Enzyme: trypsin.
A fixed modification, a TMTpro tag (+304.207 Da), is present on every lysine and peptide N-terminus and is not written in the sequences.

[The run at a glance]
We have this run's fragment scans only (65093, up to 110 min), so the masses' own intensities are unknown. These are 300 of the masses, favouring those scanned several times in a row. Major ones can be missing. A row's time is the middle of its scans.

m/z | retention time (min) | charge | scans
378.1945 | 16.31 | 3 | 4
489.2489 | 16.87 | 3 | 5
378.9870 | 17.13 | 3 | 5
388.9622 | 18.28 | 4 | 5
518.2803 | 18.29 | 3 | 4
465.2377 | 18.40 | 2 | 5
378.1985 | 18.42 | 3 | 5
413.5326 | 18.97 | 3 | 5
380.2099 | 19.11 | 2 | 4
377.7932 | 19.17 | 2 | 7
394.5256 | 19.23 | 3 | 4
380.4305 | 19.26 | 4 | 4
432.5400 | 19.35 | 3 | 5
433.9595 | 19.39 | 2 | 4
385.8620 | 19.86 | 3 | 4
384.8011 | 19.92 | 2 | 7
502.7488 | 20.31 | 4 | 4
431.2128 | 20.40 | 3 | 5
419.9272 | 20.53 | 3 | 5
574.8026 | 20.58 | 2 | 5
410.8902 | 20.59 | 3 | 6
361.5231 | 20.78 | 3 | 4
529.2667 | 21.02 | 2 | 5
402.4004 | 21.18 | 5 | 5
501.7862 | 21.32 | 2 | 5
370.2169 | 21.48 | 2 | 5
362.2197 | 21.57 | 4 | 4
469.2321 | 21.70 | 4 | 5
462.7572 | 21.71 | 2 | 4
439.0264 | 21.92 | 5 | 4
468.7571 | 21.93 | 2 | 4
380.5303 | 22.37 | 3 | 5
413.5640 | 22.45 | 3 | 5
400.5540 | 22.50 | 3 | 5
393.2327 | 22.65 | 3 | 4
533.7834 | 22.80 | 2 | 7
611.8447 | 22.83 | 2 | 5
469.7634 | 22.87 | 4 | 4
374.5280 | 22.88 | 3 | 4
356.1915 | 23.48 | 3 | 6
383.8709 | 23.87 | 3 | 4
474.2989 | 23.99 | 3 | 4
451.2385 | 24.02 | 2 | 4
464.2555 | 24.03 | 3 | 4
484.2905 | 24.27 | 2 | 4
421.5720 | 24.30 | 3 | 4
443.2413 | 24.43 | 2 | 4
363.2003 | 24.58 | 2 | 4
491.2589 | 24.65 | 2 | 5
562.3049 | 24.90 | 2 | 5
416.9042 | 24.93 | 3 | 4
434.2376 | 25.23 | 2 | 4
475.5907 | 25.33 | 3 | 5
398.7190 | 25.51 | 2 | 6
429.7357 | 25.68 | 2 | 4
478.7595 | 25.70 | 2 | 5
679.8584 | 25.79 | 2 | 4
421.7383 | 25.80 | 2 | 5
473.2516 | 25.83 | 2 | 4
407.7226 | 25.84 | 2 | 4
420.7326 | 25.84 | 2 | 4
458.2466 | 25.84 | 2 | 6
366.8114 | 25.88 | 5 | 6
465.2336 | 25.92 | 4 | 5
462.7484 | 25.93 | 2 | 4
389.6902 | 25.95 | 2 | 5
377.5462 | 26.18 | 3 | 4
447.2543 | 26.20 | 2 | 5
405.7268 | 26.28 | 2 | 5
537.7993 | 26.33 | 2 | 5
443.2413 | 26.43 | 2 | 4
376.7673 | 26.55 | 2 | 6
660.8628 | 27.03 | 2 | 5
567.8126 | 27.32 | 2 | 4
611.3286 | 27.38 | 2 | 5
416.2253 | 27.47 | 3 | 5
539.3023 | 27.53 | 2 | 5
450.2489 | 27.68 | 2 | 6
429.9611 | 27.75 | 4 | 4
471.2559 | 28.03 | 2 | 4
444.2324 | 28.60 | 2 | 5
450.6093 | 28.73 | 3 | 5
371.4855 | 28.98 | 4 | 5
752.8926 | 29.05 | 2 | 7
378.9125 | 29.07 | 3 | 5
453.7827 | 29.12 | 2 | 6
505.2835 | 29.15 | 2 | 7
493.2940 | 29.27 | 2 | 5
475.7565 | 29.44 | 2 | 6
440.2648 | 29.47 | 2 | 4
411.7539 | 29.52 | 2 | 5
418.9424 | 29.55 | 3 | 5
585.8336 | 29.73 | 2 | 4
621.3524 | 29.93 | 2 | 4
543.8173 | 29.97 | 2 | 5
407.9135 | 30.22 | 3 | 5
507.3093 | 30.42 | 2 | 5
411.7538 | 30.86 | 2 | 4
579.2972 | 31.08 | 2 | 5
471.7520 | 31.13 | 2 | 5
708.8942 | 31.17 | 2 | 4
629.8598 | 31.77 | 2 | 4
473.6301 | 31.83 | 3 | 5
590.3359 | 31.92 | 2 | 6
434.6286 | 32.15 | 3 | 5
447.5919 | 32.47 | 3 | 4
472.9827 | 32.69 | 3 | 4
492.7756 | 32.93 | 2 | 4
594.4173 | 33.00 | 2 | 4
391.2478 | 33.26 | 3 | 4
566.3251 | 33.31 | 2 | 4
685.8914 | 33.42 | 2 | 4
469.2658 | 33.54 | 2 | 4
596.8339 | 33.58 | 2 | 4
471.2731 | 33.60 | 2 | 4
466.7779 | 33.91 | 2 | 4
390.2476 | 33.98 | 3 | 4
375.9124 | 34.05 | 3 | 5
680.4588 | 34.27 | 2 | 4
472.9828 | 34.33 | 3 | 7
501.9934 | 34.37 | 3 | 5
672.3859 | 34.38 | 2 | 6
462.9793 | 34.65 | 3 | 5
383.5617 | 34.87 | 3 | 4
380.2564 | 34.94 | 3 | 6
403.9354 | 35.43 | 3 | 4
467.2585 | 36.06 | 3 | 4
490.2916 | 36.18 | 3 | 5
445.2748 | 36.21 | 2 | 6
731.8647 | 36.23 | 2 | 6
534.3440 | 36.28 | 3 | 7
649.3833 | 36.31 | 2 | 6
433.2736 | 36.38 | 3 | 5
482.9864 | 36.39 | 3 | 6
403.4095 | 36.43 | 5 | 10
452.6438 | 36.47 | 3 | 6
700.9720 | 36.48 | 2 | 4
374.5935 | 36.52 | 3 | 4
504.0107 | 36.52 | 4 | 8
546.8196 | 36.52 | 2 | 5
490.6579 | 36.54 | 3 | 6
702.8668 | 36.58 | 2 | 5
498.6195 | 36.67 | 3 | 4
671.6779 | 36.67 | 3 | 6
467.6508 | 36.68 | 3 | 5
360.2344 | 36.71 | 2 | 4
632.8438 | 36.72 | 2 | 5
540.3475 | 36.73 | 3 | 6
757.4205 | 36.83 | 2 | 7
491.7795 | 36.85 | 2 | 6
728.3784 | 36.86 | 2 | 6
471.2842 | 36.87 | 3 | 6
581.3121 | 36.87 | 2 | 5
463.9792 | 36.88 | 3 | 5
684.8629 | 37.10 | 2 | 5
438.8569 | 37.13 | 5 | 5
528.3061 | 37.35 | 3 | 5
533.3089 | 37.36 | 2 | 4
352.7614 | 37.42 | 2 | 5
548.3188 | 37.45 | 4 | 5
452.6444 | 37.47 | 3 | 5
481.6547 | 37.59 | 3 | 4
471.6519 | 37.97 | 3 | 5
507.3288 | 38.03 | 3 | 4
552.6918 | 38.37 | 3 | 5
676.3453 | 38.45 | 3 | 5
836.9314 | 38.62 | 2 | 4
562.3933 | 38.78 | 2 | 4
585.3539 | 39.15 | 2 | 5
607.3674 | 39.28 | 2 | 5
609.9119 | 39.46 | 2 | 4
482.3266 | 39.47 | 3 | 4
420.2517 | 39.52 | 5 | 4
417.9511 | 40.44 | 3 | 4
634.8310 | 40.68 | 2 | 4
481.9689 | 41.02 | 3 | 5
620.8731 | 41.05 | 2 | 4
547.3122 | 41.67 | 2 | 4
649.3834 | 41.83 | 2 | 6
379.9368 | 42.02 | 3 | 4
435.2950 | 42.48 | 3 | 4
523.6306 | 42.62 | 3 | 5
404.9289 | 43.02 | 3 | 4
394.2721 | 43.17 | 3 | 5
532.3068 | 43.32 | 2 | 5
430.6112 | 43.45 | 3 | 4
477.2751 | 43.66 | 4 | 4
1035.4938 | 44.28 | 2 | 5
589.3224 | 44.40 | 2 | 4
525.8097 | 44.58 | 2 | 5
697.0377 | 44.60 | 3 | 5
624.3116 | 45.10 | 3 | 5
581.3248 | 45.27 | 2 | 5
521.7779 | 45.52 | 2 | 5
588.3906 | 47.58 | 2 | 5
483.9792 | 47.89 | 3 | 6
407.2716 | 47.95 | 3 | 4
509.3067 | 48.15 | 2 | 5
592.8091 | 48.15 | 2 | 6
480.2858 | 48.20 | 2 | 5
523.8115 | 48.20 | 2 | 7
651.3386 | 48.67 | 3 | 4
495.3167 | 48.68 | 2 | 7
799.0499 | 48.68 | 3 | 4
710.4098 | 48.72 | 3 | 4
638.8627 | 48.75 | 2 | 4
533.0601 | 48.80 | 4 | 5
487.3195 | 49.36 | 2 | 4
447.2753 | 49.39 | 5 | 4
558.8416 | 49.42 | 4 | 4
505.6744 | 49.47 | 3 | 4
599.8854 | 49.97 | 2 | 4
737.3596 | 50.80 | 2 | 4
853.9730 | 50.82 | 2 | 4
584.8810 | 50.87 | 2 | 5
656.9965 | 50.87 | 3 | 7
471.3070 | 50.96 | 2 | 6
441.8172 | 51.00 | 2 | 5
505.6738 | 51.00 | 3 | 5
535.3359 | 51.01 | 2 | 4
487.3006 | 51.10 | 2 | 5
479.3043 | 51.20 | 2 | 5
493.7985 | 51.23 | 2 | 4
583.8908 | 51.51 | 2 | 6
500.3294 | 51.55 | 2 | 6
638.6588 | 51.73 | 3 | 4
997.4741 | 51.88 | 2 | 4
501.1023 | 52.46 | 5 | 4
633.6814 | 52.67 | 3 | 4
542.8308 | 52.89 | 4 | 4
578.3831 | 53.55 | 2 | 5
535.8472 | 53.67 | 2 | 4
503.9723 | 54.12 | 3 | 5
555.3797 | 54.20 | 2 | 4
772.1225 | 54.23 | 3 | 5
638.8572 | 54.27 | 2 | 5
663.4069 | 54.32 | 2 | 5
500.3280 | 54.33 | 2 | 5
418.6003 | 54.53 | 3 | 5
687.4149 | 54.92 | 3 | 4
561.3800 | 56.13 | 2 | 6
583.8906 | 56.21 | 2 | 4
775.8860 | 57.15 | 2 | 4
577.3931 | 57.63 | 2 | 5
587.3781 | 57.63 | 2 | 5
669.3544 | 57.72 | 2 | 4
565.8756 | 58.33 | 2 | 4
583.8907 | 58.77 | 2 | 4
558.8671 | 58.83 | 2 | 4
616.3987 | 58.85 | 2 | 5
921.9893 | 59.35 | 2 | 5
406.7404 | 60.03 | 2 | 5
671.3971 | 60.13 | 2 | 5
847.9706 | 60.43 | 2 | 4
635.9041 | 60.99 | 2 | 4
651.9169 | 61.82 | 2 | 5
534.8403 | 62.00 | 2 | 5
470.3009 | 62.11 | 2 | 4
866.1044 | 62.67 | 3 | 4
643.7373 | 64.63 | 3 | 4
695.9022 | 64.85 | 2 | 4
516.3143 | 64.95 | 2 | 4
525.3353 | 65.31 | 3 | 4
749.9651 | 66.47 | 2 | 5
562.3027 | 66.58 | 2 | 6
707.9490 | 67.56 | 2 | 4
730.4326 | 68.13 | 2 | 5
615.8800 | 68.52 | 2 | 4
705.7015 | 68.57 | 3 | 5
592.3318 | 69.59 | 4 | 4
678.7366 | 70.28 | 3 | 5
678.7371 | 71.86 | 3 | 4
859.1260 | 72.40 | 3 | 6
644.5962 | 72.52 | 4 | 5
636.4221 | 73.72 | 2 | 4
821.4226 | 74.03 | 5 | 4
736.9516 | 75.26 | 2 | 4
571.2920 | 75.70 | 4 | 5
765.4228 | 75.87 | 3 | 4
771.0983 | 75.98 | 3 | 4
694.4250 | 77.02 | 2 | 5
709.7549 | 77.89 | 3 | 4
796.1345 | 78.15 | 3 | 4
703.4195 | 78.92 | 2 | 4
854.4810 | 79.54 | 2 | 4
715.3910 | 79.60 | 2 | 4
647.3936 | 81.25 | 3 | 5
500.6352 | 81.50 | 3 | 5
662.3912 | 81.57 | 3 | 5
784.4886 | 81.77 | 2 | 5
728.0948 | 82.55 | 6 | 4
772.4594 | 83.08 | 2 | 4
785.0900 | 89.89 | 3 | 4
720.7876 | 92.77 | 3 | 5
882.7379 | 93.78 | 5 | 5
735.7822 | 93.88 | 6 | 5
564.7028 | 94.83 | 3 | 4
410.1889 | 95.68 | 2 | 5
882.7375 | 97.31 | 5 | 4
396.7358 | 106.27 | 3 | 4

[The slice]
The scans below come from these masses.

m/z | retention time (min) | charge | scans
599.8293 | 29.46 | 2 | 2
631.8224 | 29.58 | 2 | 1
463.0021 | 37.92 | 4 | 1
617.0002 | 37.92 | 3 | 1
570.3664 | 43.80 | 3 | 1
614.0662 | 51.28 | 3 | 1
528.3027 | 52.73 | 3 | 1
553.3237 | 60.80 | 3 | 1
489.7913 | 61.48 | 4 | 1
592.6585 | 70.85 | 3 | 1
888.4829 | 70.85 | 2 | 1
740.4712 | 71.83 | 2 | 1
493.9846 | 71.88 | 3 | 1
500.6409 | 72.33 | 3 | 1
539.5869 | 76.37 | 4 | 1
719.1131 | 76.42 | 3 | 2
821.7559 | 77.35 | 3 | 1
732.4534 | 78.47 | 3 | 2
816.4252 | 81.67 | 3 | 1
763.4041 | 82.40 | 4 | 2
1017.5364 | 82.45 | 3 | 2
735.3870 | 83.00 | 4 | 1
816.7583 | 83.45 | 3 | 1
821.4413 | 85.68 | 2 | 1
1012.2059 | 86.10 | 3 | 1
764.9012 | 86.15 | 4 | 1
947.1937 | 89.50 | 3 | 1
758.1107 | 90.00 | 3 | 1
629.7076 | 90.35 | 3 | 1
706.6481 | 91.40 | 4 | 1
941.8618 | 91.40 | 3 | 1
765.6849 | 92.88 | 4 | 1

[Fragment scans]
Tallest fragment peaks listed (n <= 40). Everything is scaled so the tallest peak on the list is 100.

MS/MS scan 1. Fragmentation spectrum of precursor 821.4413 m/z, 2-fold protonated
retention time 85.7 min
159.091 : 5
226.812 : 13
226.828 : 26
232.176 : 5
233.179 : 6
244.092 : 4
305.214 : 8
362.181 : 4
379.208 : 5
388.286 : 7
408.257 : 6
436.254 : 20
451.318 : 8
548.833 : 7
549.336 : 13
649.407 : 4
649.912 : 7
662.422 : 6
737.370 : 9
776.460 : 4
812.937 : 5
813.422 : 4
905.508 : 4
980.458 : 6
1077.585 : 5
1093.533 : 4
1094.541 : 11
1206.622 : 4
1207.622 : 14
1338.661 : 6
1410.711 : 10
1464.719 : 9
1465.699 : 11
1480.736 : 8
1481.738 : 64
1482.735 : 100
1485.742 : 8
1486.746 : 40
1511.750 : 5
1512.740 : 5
Matched peaks: y3 (379.208); y6 (737.370); y8 (980.458); y9 (1093.533); y10 (1206.622); b1 (436.254); b2 (549.336); b3 (662.422); b4 (776.460); b5 (905.508); b7 (1077.585); y3-17 (362.181); a1 (408.257); imm. W (159.091); intact tag (305.214)
Peptide candidates: {"MILNETAWFGR": 0.99}

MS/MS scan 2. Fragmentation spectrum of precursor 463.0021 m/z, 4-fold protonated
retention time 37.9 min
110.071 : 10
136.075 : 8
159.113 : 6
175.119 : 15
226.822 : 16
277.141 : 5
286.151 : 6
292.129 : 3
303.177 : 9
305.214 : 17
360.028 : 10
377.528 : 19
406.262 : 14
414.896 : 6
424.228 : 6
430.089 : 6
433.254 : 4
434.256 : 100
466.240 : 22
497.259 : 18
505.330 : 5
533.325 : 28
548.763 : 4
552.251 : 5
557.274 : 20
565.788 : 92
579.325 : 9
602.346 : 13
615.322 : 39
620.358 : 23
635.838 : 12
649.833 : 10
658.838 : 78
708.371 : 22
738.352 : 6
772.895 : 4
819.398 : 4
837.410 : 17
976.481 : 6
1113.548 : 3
Matched peaks: y1 (175.119); y2 (303.177); y3 (466.240); y4 (579.325); y5 (708.371); y6 (837.410); y7^2+ (497.259); y8^2+ (565.788); y8^3+ (377.528); y9^2+ (615.322); y10^2+ (658.838); b1 (434.256); b2 (533.325); b3 (620.358); b8^2+ (635.838); b8^3+ (424.228); y2-17 (286.151); y6-18 (819.398); y7-17 (976.481); y8-17 (1113.548); y8-17^2+ (557.274); y10-18^2+ (649.833); b3-18 (602.346); a1 (406.262); a2 (505.330); int(YQ) (292.129); int(HREE) (552.251); imm. H (110.071); imm. Y (136.075); intact tag (305.214)
Peptide candidates: {"EVSVHREEIYQR": 0.99}

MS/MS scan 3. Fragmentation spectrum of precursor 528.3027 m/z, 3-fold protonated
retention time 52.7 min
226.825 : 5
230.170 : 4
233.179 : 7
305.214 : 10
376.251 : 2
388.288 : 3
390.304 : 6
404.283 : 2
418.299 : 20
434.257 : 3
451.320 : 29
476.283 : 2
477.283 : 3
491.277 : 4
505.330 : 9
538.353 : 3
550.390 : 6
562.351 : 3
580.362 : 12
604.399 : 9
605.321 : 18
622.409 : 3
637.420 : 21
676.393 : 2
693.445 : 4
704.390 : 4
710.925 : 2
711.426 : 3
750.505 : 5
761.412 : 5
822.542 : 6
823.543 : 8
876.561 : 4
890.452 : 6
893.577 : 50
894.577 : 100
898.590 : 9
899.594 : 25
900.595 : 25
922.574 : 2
Matched peaks: y1 (451.320); y2 (580.362); y3 (693.445); b1 (376.251); b2 (491.277); b3 (605.321); b4 (704.390); b5 (761.412); b6 (890.452); y2-18 (562.351); a4 (676.393); intact tag (305.214)
Peptide candidates: {"AN(+0.98)NVGELEK": 0.95}

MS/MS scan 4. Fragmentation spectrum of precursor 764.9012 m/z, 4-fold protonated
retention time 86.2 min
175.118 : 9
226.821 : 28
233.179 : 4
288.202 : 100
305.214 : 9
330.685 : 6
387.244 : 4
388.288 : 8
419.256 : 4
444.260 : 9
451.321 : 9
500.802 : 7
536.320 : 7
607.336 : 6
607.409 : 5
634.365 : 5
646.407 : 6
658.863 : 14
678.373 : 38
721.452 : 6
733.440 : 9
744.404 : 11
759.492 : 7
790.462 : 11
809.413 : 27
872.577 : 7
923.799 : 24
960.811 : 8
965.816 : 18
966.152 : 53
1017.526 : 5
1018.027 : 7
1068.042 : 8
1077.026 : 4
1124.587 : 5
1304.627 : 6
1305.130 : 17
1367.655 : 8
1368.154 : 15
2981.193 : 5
Matched peaks: y1 (175.118); y2 (288.202); y6 (744.404); y14^2+ (1017.526); y15^2+ (1068.042); b1 (419.256); b3 (607.336); b4 (678.373); b5 (809.413); b8 (1124.587); intact tag (305.214); y14^2+ isotope (1018.027)
Peptide candidates: {"NSTAMLTTFNEVNMKPIMDLR with a sodium ion in place of a proton (+21.982 Da); the site is not settled": 0.90}

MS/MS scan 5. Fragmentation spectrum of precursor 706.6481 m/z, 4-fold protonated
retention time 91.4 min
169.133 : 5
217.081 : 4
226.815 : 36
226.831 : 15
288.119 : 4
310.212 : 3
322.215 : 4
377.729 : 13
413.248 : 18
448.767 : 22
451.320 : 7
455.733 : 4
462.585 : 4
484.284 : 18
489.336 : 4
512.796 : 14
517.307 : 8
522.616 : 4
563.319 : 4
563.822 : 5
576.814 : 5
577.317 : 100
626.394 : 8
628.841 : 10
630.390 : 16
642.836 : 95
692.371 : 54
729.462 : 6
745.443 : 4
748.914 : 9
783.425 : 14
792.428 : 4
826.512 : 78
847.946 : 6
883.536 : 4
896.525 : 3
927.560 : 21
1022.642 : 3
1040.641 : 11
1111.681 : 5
Matched peaks: y5 (517.307); y6 (630.390); y7 (729.462); y8 (826.512); y9 (927.560); y10 (1040.641); y11 (1111.681); b2 (489.336); b3 (626.394); b4^2+ (377.729); b5^2+ (413.248); b6 (896.525); b6^2+ (448.767); b7^2+ (484.284); b8^2+ (512.796); b9^2+ (577.317); b10^2+ (642.836); b11^2+ (692.371); b12^2+ (748.914); b13^2+ (792.428); y10-18 (1022.642); b13-18^2+ (783.425); b14-18^2+ (847.946); int(SE) (217.081); int(SEA) (288.119); int(PVL) (310.212)
Peptide candidates: {"ALHQAAAGEMVLSEALTPVLAASLR": 0.99}

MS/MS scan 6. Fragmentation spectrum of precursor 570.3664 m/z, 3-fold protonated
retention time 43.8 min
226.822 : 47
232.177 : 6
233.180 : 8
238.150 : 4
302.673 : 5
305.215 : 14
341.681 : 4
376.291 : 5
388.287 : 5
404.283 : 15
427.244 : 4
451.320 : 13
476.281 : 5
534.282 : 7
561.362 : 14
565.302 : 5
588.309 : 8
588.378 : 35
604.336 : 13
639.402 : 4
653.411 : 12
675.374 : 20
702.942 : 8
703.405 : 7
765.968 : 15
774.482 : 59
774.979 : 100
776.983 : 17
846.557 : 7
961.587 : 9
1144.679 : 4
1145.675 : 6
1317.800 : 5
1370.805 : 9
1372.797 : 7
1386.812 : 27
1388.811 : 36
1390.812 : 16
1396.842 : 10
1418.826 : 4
Matched peaks: y1 (451.320); y2 (588.378); y3 (703.405); y6^2+ (653.411); b1 (404.283); b5^2+ (561.362); a1 (376.291); intact tag (305.215)
Peptide candidates: {"VGIKDHK": 0.95}

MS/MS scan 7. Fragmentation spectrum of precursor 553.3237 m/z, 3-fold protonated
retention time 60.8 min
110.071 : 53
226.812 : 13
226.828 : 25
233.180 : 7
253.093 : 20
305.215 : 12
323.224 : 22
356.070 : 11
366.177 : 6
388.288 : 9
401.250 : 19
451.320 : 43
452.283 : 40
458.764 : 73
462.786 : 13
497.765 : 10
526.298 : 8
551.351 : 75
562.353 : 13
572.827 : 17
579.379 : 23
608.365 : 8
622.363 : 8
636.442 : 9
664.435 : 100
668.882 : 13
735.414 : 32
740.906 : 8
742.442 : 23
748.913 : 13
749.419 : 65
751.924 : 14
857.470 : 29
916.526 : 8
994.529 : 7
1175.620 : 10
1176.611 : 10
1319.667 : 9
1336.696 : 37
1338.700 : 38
Matched peaks: y1 (451.320); y2 (579.379); y3 (742.442); y4 (857.470); y5 (994.529); y5^2+ (497.765); b1 (452.283); b2 (551.351); b3 (664.435); b4^2+ (401.250); b5 (916.526); b5^2+ (458.764); y2-17 (562.353); a3 (636.442); int(HD) (253.093); int(LHD) (366.177); imm. H (110.071); intact tag (305.215)
Peptide candidates: {"FVLHDYQK": 0.99}

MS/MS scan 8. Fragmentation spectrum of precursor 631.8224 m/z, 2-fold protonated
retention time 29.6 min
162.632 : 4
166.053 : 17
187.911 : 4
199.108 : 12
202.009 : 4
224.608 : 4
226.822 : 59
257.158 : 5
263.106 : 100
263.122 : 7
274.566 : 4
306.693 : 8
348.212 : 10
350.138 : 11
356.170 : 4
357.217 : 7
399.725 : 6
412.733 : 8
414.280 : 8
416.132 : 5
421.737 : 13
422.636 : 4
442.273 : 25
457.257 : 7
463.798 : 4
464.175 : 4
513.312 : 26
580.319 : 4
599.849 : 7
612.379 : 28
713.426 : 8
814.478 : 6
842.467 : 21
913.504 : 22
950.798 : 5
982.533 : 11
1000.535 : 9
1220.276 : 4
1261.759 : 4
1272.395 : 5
Matched peaks: y1 (166.053); y2 (263.106); y3 (350.138); b1 (442.273); b2 (513.312); b3 (612.379); b4 (713.426); b4^2+ (357.217); b5 (842.467); b5^2+ (421.737); b6 (913.504); b6^2+ (457.257); b7 (1000.535); y2-64 (199.108); b4-18^2+ (348.212); b5-18^2+ (412.733); b7-18 (982.533); a1 (414.280); a5 (814.478)
Peptide candidates: {"HAVTEASPM(+15.99)": 0.99}

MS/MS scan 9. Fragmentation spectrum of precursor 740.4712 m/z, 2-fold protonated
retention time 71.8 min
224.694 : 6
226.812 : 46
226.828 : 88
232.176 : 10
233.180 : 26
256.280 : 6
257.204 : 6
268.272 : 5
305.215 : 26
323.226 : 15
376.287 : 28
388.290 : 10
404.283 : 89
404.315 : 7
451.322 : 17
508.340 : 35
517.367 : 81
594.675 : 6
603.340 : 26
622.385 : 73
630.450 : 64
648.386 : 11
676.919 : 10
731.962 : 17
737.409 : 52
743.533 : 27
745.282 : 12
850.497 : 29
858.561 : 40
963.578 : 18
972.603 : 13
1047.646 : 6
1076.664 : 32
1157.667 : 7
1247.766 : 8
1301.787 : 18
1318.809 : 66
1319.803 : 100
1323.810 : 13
Matched peaks: y1 (451.322); y2 (508.340); y3 (622.385); y4 (737.409); y5 (850.497); y6 (963.578); y7 (1076.664); b1 (404.283); b2 (517.367); b3 (630.450); b4 (743.533); b5 (858.561); b6 (972.603); a1 (376.287); parent-17^2+ (731.962); intact tag (305.215)
Peptide candidates: {"VLLIDNGK": 0.99}

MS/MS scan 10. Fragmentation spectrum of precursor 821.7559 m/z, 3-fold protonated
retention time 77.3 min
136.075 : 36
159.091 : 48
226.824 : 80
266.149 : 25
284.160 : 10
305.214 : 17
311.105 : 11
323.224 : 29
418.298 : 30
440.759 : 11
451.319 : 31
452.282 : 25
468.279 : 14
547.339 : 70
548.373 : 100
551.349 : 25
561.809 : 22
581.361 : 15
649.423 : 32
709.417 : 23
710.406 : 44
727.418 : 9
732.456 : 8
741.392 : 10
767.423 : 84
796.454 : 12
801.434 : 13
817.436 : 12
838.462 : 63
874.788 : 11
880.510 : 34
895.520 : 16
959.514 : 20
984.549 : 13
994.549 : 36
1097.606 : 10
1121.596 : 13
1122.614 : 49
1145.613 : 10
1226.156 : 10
Matched peaks: y1 (451.319); b1 (468.279); b2 (581.361); b3 (709.417); b5 (984.549); imm. Y (136.075); intact tag (305.214)
Peptide candidates: {"YIQFQIGNYM(+15.99)ATDM(+15.99)K": 0.90}
Further peaks fit a co-eluting peptide: FVTDLNQPVSVYM(+15.99)TPK (3+, m/z 821.79): y2 (548.373); b2 (551.349); y3 (649.423); b4 (767.423); y4 (796.454); b5 (880.510); y5 (959.514); b6 (994.549); b7 (1122.614); y7 (1145.613)

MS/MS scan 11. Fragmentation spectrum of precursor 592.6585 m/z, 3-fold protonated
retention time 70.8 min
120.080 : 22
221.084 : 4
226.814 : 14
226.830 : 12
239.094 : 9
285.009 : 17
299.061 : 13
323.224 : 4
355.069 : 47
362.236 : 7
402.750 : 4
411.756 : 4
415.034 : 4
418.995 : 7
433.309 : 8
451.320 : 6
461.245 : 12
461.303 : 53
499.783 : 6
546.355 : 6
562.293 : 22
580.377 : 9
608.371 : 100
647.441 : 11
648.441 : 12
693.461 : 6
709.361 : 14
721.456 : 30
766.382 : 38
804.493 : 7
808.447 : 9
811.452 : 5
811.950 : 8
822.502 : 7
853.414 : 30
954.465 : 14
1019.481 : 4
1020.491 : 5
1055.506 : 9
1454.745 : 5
Matched peaks: y4 (461.245); y5 (562.293); y6 (709.361); y7 (766.382); y8 (853.414); y9 (954.465); y10 (1055.506); b1 (362.236); b2 (461.303); b3 (608.371); b4 (721.456); b5 (822.502); b5-18 (804.493); a2 (433.309); a3 (580.377); a4 (693.461); imm. F (120.080)
Peptide candidates: {"GVFITTSGFTSQAR": 0.99}

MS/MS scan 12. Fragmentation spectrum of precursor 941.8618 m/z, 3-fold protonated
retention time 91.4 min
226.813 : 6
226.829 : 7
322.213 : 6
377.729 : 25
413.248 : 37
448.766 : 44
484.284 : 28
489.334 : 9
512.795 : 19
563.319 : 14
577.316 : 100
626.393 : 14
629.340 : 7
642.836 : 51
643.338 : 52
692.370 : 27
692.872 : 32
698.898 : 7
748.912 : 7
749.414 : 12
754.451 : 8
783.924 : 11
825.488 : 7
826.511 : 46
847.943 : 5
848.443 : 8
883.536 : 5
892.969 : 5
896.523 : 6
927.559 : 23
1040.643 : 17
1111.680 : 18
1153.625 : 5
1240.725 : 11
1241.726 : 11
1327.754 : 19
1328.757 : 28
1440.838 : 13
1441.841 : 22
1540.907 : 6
The same neutral mass as scan 5, in a different charge state and at about the same time. Recurring here: scan 5's b9^2+, b10^2+, b11^2+, b12^2+, y8, y9, y10 and y11.
Matched peaks: y8 (826.511); y9 (927.559); y10 (1040.643); y11 (1111.680); y12 (1240.725); y13 (1327.754); y14 (1440.838); b2 (489.334); b3 (626.393); b4 (754.451); b4^2+ (377.729); b5 (825.488); b5^2+ (413.248); b6 (896.523); b6^2+ (448.766); b7^2+ (484.284); b8^2+ (512.795); b9 (1153.625); b9^2+ (577.316); b10^2+ (642.836); b11^2+ (692.370); b12^2+ (748.912); b14-18^2+ (847.943); b14-17^2+ (848.443); b10^2+ isotope (643.338); b11^2+ isotope (692.872); b12^2+ isotope (749.414); y12 isotope (1241.726); y13 isotope (1328.757)
Peptide candidates: {"ALHQAAAGEMVLSEALTPVLAASLR": 0.99}

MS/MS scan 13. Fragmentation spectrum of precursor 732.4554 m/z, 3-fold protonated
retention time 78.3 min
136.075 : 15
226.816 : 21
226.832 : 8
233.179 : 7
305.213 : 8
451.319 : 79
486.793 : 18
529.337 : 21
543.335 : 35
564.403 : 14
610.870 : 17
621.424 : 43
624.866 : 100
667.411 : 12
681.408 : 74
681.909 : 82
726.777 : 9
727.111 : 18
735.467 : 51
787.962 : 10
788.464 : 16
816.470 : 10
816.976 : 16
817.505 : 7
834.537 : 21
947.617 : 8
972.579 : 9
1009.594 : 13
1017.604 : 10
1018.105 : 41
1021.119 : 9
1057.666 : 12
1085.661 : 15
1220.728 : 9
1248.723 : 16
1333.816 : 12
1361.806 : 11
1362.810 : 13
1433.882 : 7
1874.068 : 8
Matched peaks: y1 (451.319); y2 (564.403); y3 (621.424); y4 (735.467); y5 (834.537); y6 (947.617); b6 (972.579); b6^2+ (486.793); b7 (1085.661); b7^2+ (543.335); b8 (1248.723); b8^2+ (624.866); b9 (1361.806); b9^2+ (681.408); b11^2+ (787.962); b12^2+ (816.470); y5-17 (817.505); a7 (1057.666); a8 (1220.728); a9 (1333.816); parent-17^3+ (726.777); imm. Y (136.075); intact tag (305.213); b9^2+ isotope (681.909); parent-17^3+ isotope (727.111); b11^2+ isotope (788.464); b12^2+ isotope (816.976); b9 isotope (1362.810)
Peptide candidates: {"ERVPVSIYLVNGIK": 0.90}

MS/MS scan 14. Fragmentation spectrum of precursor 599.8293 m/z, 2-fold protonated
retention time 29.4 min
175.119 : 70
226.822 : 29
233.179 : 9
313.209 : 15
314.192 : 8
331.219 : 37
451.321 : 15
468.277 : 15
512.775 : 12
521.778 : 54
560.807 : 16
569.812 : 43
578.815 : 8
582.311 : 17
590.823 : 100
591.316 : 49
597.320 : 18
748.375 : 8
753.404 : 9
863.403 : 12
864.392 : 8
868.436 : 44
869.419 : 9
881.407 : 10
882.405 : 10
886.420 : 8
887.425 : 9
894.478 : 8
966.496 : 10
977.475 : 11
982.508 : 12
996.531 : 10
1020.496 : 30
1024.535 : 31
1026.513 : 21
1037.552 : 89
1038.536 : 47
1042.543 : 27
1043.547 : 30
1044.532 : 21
Matched peaks: y1 (175.119); y2 (331.219); b1 (468.277); b2 (597.320); b4 (753.404); b5 (868.436); b6 (1024.535); b6^2+ (512.775); y2-18 (313.209); y2-17 (314.192); parent-18^2+ (590.823); parent-17^2+ (591.316)
Peptide candidates: {"YEGVDRR": 0.98}

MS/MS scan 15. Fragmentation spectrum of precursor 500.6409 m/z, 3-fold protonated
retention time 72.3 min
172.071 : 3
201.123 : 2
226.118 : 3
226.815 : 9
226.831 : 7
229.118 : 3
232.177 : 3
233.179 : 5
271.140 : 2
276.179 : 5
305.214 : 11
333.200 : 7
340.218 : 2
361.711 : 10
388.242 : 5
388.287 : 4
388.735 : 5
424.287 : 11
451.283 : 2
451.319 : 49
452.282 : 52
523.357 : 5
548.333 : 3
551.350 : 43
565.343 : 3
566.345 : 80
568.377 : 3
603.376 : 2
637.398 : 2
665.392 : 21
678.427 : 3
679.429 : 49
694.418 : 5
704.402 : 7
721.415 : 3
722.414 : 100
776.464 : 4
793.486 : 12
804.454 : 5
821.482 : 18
Matched peaks: y1 (451.319); y2 (566.345); y3 (679.429); y3^2+ (340.218); b1 (452.282); b2 (551.350); b3 (665.392); b4 (722.414); b5 (821.482); y2-18 (548.333); b4-18 (704.402); b5-17 (804.454); a1 (424.287); a2 (523.357); a3 (637.398); a4 (694.418); a5 (793.486); int(NG) (172.071); int(LD-28) (201.123); int(LD) (229.118); int(VNG) (271.140); intact tag (305.214)
Peptide candidates: {"FVNGVLDK": 0.99}

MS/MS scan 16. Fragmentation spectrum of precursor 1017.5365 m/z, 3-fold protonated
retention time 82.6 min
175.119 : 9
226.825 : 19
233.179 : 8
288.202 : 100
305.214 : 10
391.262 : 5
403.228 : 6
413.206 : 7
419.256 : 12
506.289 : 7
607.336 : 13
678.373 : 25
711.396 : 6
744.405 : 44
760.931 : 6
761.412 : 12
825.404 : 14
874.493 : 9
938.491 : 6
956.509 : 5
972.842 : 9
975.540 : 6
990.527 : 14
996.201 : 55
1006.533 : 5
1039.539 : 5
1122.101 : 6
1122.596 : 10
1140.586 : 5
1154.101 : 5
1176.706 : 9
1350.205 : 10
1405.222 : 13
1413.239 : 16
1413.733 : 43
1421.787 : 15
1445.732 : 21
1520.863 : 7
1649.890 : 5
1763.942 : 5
Compared with scan 4, this peptide measures about 5.99 Da lighter. Shared peaks include that scan's b1, b3, b4, y1, y2 and y6.
Matched peaks: y1 (175.119); y2 (288.202); y3 (403.228); y6 (744.405); y7 (1176.706); y9 (1421.787); y9^2+ (711.396); y10 (1520.863); y10^2+ (760.931); y11 (1649.890); y12 (1763.942); y14^2+ (1006.533); b1 (419.256); b2 (506.289); b3 (607.336); b4 (678.373); b5 (825.404); b6 (938.491); b7 (1039.539); b8 (1140.586); b15^2+ (1154.101); b5-64 (761.412); b6-64 (874.493); b7-64 (975.540); a1 (391.262); parent-64^3+ (996.201); intact tag (305.214)
Peptide candidates: {"NSTAM(+15.99)LTTFNEVNMKPIMDLR": 0.99}

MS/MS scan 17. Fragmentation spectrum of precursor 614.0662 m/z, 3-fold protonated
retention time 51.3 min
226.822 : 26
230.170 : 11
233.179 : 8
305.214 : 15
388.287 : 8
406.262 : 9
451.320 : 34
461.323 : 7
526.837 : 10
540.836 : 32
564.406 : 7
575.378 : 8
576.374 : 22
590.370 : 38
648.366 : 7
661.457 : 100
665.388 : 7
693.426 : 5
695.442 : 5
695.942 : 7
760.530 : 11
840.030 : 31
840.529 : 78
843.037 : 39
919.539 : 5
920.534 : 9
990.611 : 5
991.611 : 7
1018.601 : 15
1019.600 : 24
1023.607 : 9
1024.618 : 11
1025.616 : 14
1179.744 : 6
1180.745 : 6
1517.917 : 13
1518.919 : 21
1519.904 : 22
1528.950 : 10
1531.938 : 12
Matched peaks: y1 (451.320); y2 (564.406); y3 (661.457); y4 (760.530); b1 (406.262); b3 (648.366); b4^2+ (540.836); b5 (1179.744); b5^2+ (590.370); b7^2+ (695.442); intact tag (305.214); b7^2+ isotope (695.942); b5 isotope (1180.745)
Peptide candidates: {"TQNKVPLK": 0.99}

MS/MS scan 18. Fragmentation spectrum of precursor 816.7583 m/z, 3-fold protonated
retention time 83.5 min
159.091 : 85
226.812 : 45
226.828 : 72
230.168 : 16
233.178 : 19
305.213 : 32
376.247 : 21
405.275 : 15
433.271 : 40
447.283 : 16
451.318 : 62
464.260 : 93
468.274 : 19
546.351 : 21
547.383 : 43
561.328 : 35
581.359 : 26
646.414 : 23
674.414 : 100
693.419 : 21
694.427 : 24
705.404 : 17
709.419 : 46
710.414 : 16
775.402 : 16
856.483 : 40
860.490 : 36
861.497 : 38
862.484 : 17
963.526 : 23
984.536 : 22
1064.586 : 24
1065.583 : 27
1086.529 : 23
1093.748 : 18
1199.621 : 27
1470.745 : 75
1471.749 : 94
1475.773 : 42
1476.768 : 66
Matched peaks: y1 (451.318); b1 (468.274); b2 (581.359); b3 (709.419); b4 (856.483); b5 (984.536); intact tag (305.213)
Peptide candidates: {"YIQFQIGNYM(+15.99)ATDMK picked at isotope +1": 0.55, "YIQFQIGNYMATDM(+15.99)K picked at isotope +1": 0.20}
The site of the modification is ambiguous.

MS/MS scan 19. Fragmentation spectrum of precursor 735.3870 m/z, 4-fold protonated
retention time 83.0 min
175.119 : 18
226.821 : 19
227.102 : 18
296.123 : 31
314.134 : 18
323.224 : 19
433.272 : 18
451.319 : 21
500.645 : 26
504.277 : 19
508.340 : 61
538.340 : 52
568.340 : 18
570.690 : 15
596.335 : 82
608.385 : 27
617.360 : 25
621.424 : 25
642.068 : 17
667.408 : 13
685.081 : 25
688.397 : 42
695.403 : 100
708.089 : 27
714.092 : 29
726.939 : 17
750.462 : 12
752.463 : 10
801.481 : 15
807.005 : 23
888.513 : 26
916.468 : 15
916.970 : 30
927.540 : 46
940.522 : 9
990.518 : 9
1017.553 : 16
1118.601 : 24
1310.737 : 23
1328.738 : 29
Matched peaks: y1 (451.319); y2 (508.340); y3 (621.424); y4 (752.463); y6 (940.522); y13^2+ (916.468); b2 (433.272); b3 (596.335); b4 (695.403); b7-18 (990.518); a3 (568.340); a4 (667.408); int(PES-18) (296.123); int(PES) (314.134); y13^2+ isotope (916.970)
Peptide candidates: {"AGYVPESVPLEHHMFGMMLGK": 0.90}

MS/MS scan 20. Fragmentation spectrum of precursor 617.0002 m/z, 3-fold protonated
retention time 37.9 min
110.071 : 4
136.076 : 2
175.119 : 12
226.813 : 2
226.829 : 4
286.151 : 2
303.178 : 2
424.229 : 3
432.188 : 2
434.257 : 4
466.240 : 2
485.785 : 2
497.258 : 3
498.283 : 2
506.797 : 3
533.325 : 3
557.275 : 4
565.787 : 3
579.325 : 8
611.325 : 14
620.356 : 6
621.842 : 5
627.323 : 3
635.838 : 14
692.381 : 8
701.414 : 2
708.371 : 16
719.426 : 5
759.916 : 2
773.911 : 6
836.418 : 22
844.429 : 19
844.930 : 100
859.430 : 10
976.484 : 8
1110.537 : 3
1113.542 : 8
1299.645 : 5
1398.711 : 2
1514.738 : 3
The same neutral mass as scan 2, in a different charge state and at about the same time. The peaks in common include scan 2's b8^2+, y1, y2, y3, y4, y5, y7^2+ and y8^2+.
Matched peaks: y1 (175.119); y2 (303.178); y3 (466.240); y4 (579.325); y5 (708.371); y7^2+ (497.258); y8^2+ (565.787); b1 (434.257); b2 (533.325); b3 (620.356); b4 (719.426); b6^2+ (506.797); b8^2+ (635.838); b9^2+ (692.381); b10^2+ (773.911); y2-17 (286.151); y7-17 (976.484); y8-17 (1113.542); y8-17^2+ (557.275); y10-17 (1299.645); y11-17 (1398.711); b4-18 (701.414); b6-17^2+ (498.283); b8-17^2+ (627.323); parent-17^3+ (611.325); imm. H (110.071); imm. Y (136.076)
Peptide candidates: {"EVSVHREEIYQR": 0.99}

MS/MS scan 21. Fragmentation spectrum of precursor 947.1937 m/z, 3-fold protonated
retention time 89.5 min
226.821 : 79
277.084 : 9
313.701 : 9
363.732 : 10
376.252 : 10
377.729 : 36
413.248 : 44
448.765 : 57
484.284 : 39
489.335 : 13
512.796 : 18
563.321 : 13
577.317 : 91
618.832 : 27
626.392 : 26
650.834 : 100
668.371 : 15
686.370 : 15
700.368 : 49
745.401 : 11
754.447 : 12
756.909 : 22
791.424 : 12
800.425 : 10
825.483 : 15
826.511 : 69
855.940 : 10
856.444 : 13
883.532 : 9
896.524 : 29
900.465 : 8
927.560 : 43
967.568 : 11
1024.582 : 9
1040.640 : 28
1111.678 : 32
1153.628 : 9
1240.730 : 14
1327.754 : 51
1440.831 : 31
Compared with scan 12, this peptide measures about 16.00 Da heavier. The peaks in common include that scan's b9^2+, y8, y9, y10, y11, y12, y13 and y14. Shifted by that mass, divided by the ion's charge: scan 12's b10^2+ to 650.834, b11^2+ to 700.368, b12^2+ to 756.909.
Matched peaks: y8 (826.511); y9 (927.560); y10 (1040.640); y11 (1111.678); y12 (1240.730); y13 (1327.754); y14 (1440.831); b1 (376.252); b2 (489.335); b3 (626.392); b3^2+ (313.701); b4 (754.447); b4^2+ (377.729); b5 (825.483); b5^2+ (413.248); b6 (896.524); b6^2+ (448.765); b7 (967.568); b7^2+ (484.284); b8 (1024.582); b8^2+ (512.796); b9 (1153.628); b9^2+ (577.317); b10^2+ (650.834); b11^2+ (700.368); b12^2+ (756.909); b13^2+ (800.425); b15^2+ (900.465); b13-18^2+ (791.424); b14-18^2+ (855.940); int(EM(+15.99)) (277.084); b14-18^2+ isotope (856.444)
Peptide candidates: {"ALHQAAAGEM(+15.99)VLSEALTPVLAASLR": 0.99}

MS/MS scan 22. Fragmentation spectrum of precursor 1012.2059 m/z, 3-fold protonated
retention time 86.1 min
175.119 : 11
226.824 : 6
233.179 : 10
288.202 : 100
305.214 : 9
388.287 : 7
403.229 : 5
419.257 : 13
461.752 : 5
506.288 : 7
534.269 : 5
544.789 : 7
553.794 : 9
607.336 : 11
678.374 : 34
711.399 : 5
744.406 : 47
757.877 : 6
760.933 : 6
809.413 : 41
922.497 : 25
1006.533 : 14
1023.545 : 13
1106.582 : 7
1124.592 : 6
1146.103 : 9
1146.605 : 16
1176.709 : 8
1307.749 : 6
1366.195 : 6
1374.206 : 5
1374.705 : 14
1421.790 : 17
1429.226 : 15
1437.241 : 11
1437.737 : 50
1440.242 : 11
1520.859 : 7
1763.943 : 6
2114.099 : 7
Compared with scan 16, this peptide measures about 15.99 Da lighter. Recurring here: that scan's y6, y7, y9, y9^2+, y10, y10^2+, y12 and y14^2+. Shifted by that mass, divided by the ion's charge: that scan's b5 to 809.413, b6 to 922.497, b7 to 1023.545, b8 to 1124.592, b15^2+ to 1146.103.
Matched peaks: y1 (175.119); y2 (288.202); y3 (403.229); y4 (534.269); y6 (744.406); y7 (1176.709); y8 (1307.749); y9 (1421.790); y9^2+ (711.399); y10 (1520.859); y10^2+ (760.933); y12 (1763.943); y14^2+ (1006.533); b1 (419.257); b2 (506.288); b3 (607.336); b4 (678.374); b5 (809.413); b6 (922.497); b7 (1023.545); b8 (1124.592); b15^2+ (1146.103); b19^2+ (1374.206); b8-18 (1106.582); intact tag (305.214); b15^2+ isotope (1146.605); b19^2+ isotope (1374.705)
Peptide candidates: {"NSTAMLTTFNEVNMKPIMDLR": 0.99}

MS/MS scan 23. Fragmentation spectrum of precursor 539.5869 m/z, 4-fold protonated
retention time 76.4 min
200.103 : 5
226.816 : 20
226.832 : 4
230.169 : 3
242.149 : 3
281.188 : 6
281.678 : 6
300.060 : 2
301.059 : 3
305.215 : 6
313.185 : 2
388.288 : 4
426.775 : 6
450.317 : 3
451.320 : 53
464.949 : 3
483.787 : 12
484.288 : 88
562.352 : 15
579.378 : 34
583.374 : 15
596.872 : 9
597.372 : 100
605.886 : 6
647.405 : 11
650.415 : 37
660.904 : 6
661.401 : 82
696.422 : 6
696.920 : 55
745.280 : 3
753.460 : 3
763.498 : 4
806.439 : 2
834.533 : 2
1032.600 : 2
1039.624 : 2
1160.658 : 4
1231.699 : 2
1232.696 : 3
Matched peaks: y1 (451.320); y2 (579.378); y3 (650.415); y4 (763.498); y5 (834.533); b2^2+ (426.775); b3^2+ (484.288); b5^2+ (597.372); b6^2+ (661.401); b7^2+ (696.920); b8^2+ (753.460); y2-17 (562.352); y2-17^2+ (281.678); int(QA) (200.103); int(IQ) (242.149); int(IQA) (313.185); intact tag (305.215)
Peptide candidates: {"KDDLIQALAQK": 0.99}

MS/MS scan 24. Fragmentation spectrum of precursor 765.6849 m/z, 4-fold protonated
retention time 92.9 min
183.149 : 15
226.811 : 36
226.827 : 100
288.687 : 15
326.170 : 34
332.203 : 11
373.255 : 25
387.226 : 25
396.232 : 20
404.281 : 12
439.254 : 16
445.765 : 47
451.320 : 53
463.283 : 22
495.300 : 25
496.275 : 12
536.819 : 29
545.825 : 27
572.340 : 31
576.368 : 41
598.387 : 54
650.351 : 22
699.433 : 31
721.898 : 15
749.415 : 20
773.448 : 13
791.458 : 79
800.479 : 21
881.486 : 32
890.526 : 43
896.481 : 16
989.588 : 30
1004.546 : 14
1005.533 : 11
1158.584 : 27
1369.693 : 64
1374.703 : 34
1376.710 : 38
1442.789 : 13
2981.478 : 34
Matched peaks: y1 (451.320); y2 (598.387); y3 (699.433); y4 (800.479); y6 (1004.546); y10 (1442.789); y10^2+ (721.898); b2 (463.283); b3 (576.368); b5 (791.458); b6 (890.526); b7 (989.588); b5-18 (773.448); int(PID) (326.170); int(LPID) (439.254); int(PIDLG) (496.275)
Peptide candidates: {"SAISQVVTAETLLPIDLGM(+15.99)TTFK": 0.99}

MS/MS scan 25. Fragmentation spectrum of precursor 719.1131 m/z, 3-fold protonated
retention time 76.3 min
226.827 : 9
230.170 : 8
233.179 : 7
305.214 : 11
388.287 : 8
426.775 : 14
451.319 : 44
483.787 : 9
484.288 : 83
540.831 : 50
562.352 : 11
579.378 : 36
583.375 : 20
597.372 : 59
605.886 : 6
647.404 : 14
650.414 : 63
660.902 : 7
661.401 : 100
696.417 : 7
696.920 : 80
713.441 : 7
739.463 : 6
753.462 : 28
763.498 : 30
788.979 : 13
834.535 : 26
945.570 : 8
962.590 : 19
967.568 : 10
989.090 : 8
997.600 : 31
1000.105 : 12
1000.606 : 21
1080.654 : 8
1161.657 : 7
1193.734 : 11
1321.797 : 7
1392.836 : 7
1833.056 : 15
Same neutral mass as scan 23, in a different charge state and at about the same time. The peaks in common include that scan's b6^2+, b7^2+, b8^2+, y1, y2, y3, y4 and y5.
Matched peaks: y1 (451.319); y2 (579.378); y3 (650.414); y4 (763.498); y5 (834.535); y6 (962.590); b2^2+ (426.775); b3 (967.568); b3^2+ (484.288); b4 (1080.654); b4^2+ (540.831); b5 (1193.734); b5^2+ (597.372); b6 (1321.797); b6^2+ (661.401); b7 (1392.836); b7^2+ (696.920); b8^2+ (753.462); b9^2+ (788.979); y2-17 (562.352); y6-17 (945.570); parent-17^3+ (713.441); intact tag (305.214)
Peptide candidates: {"KDDLIQALAQK": 0.99}

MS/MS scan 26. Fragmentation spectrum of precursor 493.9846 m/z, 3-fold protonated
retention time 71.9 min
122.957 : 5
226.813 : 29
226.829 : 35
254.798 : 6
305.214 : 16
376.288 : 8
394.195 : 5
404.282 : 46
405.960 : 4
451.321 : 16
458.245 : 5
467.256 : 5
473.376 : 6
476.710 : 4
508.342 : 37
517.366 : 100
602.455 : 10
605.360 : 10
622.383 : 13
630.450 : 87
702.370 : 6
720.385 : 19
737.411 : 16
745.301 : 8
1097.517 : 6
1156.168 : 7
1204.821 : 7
Same neutral mass as scan 9, at another charge and at about the same time. The peaks in common include that scan's b1, b2, b3, y1, y2, y3 and y4.
Matched peaks: y1 (451.321); y2 (508.342); y3 (622.383); y4 (737.411); b1 (404.282); b2 (517.366); b3 (630.450); y3-17 (605.360); y4-17 (720.385); a1 (376.288); a3 (602.455); intact tag (305.214)
Peptide candidates: {"VLLIDNGK": 0.99}

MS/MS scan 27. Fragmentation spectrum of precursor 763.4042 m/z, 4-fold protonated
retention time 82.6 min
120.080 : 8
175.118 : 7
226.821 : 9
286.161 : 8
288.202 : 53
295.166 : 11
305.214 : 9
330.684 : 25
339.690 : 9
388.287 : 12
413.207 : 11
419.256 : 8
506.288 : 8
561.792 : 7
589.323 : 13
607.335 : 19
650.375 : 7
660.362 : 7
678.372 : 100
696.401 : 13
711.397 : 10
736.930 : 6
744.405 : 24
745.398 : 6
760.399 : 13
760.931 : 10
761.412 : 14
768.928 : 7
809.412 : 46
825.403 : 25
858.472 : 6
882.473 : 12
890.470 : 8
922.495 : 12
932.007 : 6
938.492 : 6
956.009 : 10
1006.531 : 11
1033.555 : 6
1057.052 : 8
Same neutral mass as scan 16, at another charge and at about the same time. The peaks in common include that scan's b5, b6, y1, y2, y6, y9^2+, y10^2+ and y14^2+.
Matched peaks: y1 (175.118); y2 (288.202); y6 (744.405); y9^2+ (711.397); y10^2+ (760.931); y12^2+ (882.473); y13^2+ (956.009); y14^2+ (1006.531); y15^2+ (1057.052); b1 (419.256); b2 (506.288); b3 (607.335); b4 (678.372); b5 (825.403); b6 (938.492); b3-18 (589.323); b4-18 (660.362); b5-64 (761.412); a4 (650.375); imm. F (120.080); intact tag (305.214)
Peptide candidates: {"NSTAM(+15.99)LTTFNEVNMKPIMDLR": 0.99}

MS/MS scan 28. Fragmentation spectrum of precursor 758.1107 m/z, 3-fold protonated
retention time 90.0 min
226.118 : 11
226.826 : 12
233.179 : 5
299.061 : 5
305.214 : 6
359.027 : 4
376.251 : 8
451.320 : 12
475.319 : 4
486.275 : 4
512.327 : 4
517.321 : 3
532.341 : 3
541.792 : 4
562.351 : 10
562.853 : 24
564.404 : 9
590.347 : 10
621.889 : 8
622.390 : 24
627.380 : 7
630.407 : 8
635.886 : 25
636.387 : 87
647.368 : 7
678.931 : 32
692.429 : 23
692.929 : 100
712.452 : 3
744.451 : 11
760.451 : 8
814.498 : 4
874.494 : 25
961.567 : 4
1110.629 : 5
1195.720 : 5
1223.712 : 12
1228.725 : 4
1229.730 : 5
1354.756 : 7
Matched peaks: y1 (451.320); y2 (564.404); y4 (814.498); y5 (961.567); b2 (532.341); b3 (647.368); b4 (760.451); b5 (874.494); intact tag (305.214)
Peptide candidates: {"QVDINPQIVFSYIK": 0.90}

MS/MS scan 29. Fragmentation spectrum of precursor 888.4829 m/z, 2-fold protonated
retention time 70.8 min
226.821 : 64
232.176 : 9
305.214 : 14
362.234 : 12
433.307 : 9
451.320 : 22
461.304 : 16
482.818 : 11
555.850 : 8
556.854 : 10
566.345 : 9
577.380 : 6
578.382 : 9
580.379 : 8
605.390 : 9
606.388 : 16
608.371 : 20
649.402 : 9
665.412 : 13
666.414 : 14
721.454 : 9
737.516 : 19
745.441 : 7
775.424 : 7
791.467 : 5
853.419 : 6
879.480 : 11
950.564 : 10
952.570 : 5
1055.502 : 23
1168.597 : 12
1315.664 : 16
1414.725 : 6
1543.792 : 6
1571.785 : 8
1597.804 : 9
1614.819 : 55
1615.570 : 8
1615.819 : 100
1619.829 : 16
Same neutral mass as scan 11, in a different charge state and at about the same time. Shared peaks include that scan's b1, b2, b3, b4, y8 and y10.
Matched peaks: y8 (853.419); y10 (1055.502); y11 (1168.597); y12 (1315.664); y13 (1414.725); b1 (362.234); b2 (461.304); b3 (608.371); b4 (721.454); a2 (433.307); a3 (580.379); parent-18^2+ (879.480); intact tag (305.214)
Peptide candidates: {"GVFITTSGFTSQAR": 0.90}

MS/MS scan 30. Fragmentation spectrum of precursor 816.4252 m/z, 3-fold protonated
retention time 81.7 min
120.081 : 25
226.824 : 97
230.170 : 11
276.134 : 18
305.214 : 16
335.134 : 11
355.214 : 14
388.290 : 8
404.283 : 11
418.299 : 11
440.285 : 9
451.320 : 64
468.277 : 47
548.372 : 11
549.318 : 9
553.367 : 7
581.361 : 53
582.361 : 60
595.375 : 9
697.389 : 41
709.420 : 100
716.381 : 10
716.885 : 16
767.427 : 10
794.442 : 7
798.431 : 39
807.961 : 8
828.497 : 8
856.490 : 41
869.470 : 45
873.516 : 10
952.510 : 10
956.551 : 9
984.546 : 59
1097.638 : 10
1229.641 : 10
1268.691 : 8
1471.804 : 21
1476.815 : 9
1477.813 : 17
Relative to scan 10, this peptide measures about 15.99 Da lighter. The peaks in common include scan 10's b1, b2, b3, b5 and y1.
Matched peaks: y1 (451.320); y2 (582.361); y3 (697.389); y4 (798.431); y5 (869.470); b1 (468.277); b2 (581.361); b3 (709.420); b4 (856.490); b5 (984.546); b6 (1097.638); b8 (1268.691); y6-64 (952.510); a1 (440.285); a2 (553.367); a4 (828.497); a5 (956.551); int(QF) (276.134); int(GNY) (335.134); imm. F (120.081); intact tag (305.214)
Peptide candidates: {"YIQFQIGNYM(+15.99)ATDMK": 0.99}

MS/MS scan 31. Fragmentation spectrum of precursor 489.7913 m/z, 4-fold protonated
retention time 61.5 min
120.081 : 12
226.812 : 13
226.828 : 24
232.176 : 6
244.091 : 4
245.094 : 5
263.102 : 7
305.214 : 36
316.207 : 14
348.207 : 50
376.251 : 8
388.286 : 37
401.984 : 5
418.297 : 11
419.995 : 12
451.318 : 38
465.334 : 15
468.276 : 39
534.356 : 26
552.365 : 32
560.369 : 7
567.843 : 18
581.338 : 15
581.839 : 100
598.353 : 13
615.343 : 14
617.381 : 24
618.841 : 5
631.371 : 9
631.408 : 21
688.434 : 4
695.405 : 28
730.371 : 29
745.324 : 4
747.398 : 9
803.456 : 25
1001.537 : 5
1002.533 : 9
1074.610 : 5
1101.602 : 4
Matched peaks: y1 (451.318); y2 (598.353); y3 (695.405); y3^2+ (348.207); b1 (468.276); b2 (615.343); b3 (730.371); b4^2+ (581.839); b5^2+ (631.371); y2-64 (534.356); y3-64 (631.408); y3-64^2+ (316.207); int(PM(+15.99)) (245.094); int(FD) (263.102); imm. F (120.081); intact tag (305.214)
Peptide candidates: {"YFDKVPM(+15.99)K": 0.99}

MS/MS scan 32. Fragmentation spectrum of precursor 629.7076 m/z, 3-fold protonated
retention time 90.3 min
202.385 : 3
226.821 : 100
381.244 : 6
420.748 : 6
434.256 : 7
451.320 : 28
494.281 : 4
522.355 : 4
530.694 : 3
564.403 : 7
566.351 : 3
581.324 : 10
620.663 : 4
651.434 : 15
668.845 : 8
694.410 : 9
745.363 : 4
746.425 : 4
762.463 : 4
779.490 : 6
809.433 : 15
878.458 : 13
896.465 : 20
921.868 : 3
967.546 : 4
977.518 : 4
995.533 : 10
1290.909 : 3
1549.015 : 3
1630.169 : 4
Matched peaks: y1 (451.320); y2 (564.403); y3 (651.434); y4 (779.490); b1 (434.256); b2 (581.324); b3 (694.410); b4 (809.433); b5 (896.465); b6 (995.533); y4-17 (762.463); y4-18^2+ (381.244); b5-18 (878.458); b6-18 (977.518); a6 (967.546)
Peptide candidates: {"EFLDSVIQSIK": 0.99}

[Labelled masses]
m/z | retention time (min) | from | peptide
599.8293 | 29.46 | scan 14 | YEGVDRR
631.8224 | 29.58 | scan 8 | HAVTEASPM(+15.99)
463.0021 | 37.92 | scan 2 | EVSVHREEIYQR
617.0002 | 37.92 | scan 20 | EVSVHREEIYQR
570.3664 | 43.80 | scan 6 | VGIKDHK
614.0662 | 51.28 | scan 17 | TQNKVPLK
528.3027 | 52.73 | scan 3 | AN(+0.98)NVGELEK
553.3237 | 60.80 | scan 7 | FVLHDYQK
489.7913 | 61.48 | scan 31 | YFDKVPM(+15.99)K
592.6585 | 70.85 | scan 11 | GVFITTSGFTSQAR
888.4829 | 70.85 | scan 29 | GVFITTSGFTSQAR
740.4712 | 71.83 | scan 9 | VLLIDNGK
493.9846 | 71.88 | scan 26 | VLLIDNGK
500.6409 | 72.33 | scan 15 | FVNGVLDK
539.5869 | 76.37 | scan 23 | KDDLIQALAQK
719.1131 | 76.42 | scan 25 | KDDLIQALAQK
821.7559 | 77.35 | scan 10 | YIQFQIGNYM(+15.99)ATDM(+15.99)K
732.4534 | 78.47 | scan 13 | ERVPVSIYLVNGIK
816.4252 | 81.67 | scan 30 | YIQFQIGNYM(+15.99)ATDMK
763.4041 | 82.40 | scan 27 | NSTAM(+15.99)LTTFNEVNMKPIMDLR
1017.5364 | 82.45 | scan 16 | NSTAM(+15.99)LTTFNEVNMKPIMDLR
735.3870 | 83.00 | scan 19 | AGYVPESVPLEHHMFGMMLGK
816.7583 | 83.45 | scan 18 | YIQFQIGNYM(+15.99)ATDMK picked at isotope +1 (uncertain)
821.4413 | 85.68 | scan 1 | MILNETAWFGR
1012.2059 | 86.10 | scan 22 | NSTAMLTTFNEVNMKPIMDLR
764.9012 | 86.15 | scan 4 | NSTAMLTTFNEVNMKPIMDLR, carrying a sodium ion in place of a proton (+21.982 Da) at an undetermined site
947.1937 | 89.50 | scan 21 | ALHQAAAGEM(+15.99)VLSEALTPVLAASLR
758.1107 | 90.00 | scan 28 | QVDINPQIVFSYIK
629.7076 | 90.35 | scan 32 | EFLDSVIQSIK
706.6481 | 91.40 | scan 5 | ALHQAAAGEMVLSEALTPVLAASLR
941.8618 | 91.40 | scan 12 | ALHQAAAGEMVLSEALTPVLAASLR
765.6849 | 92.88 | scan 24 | SAISQVVTAETLLPIDLGM(+15.99)TTFK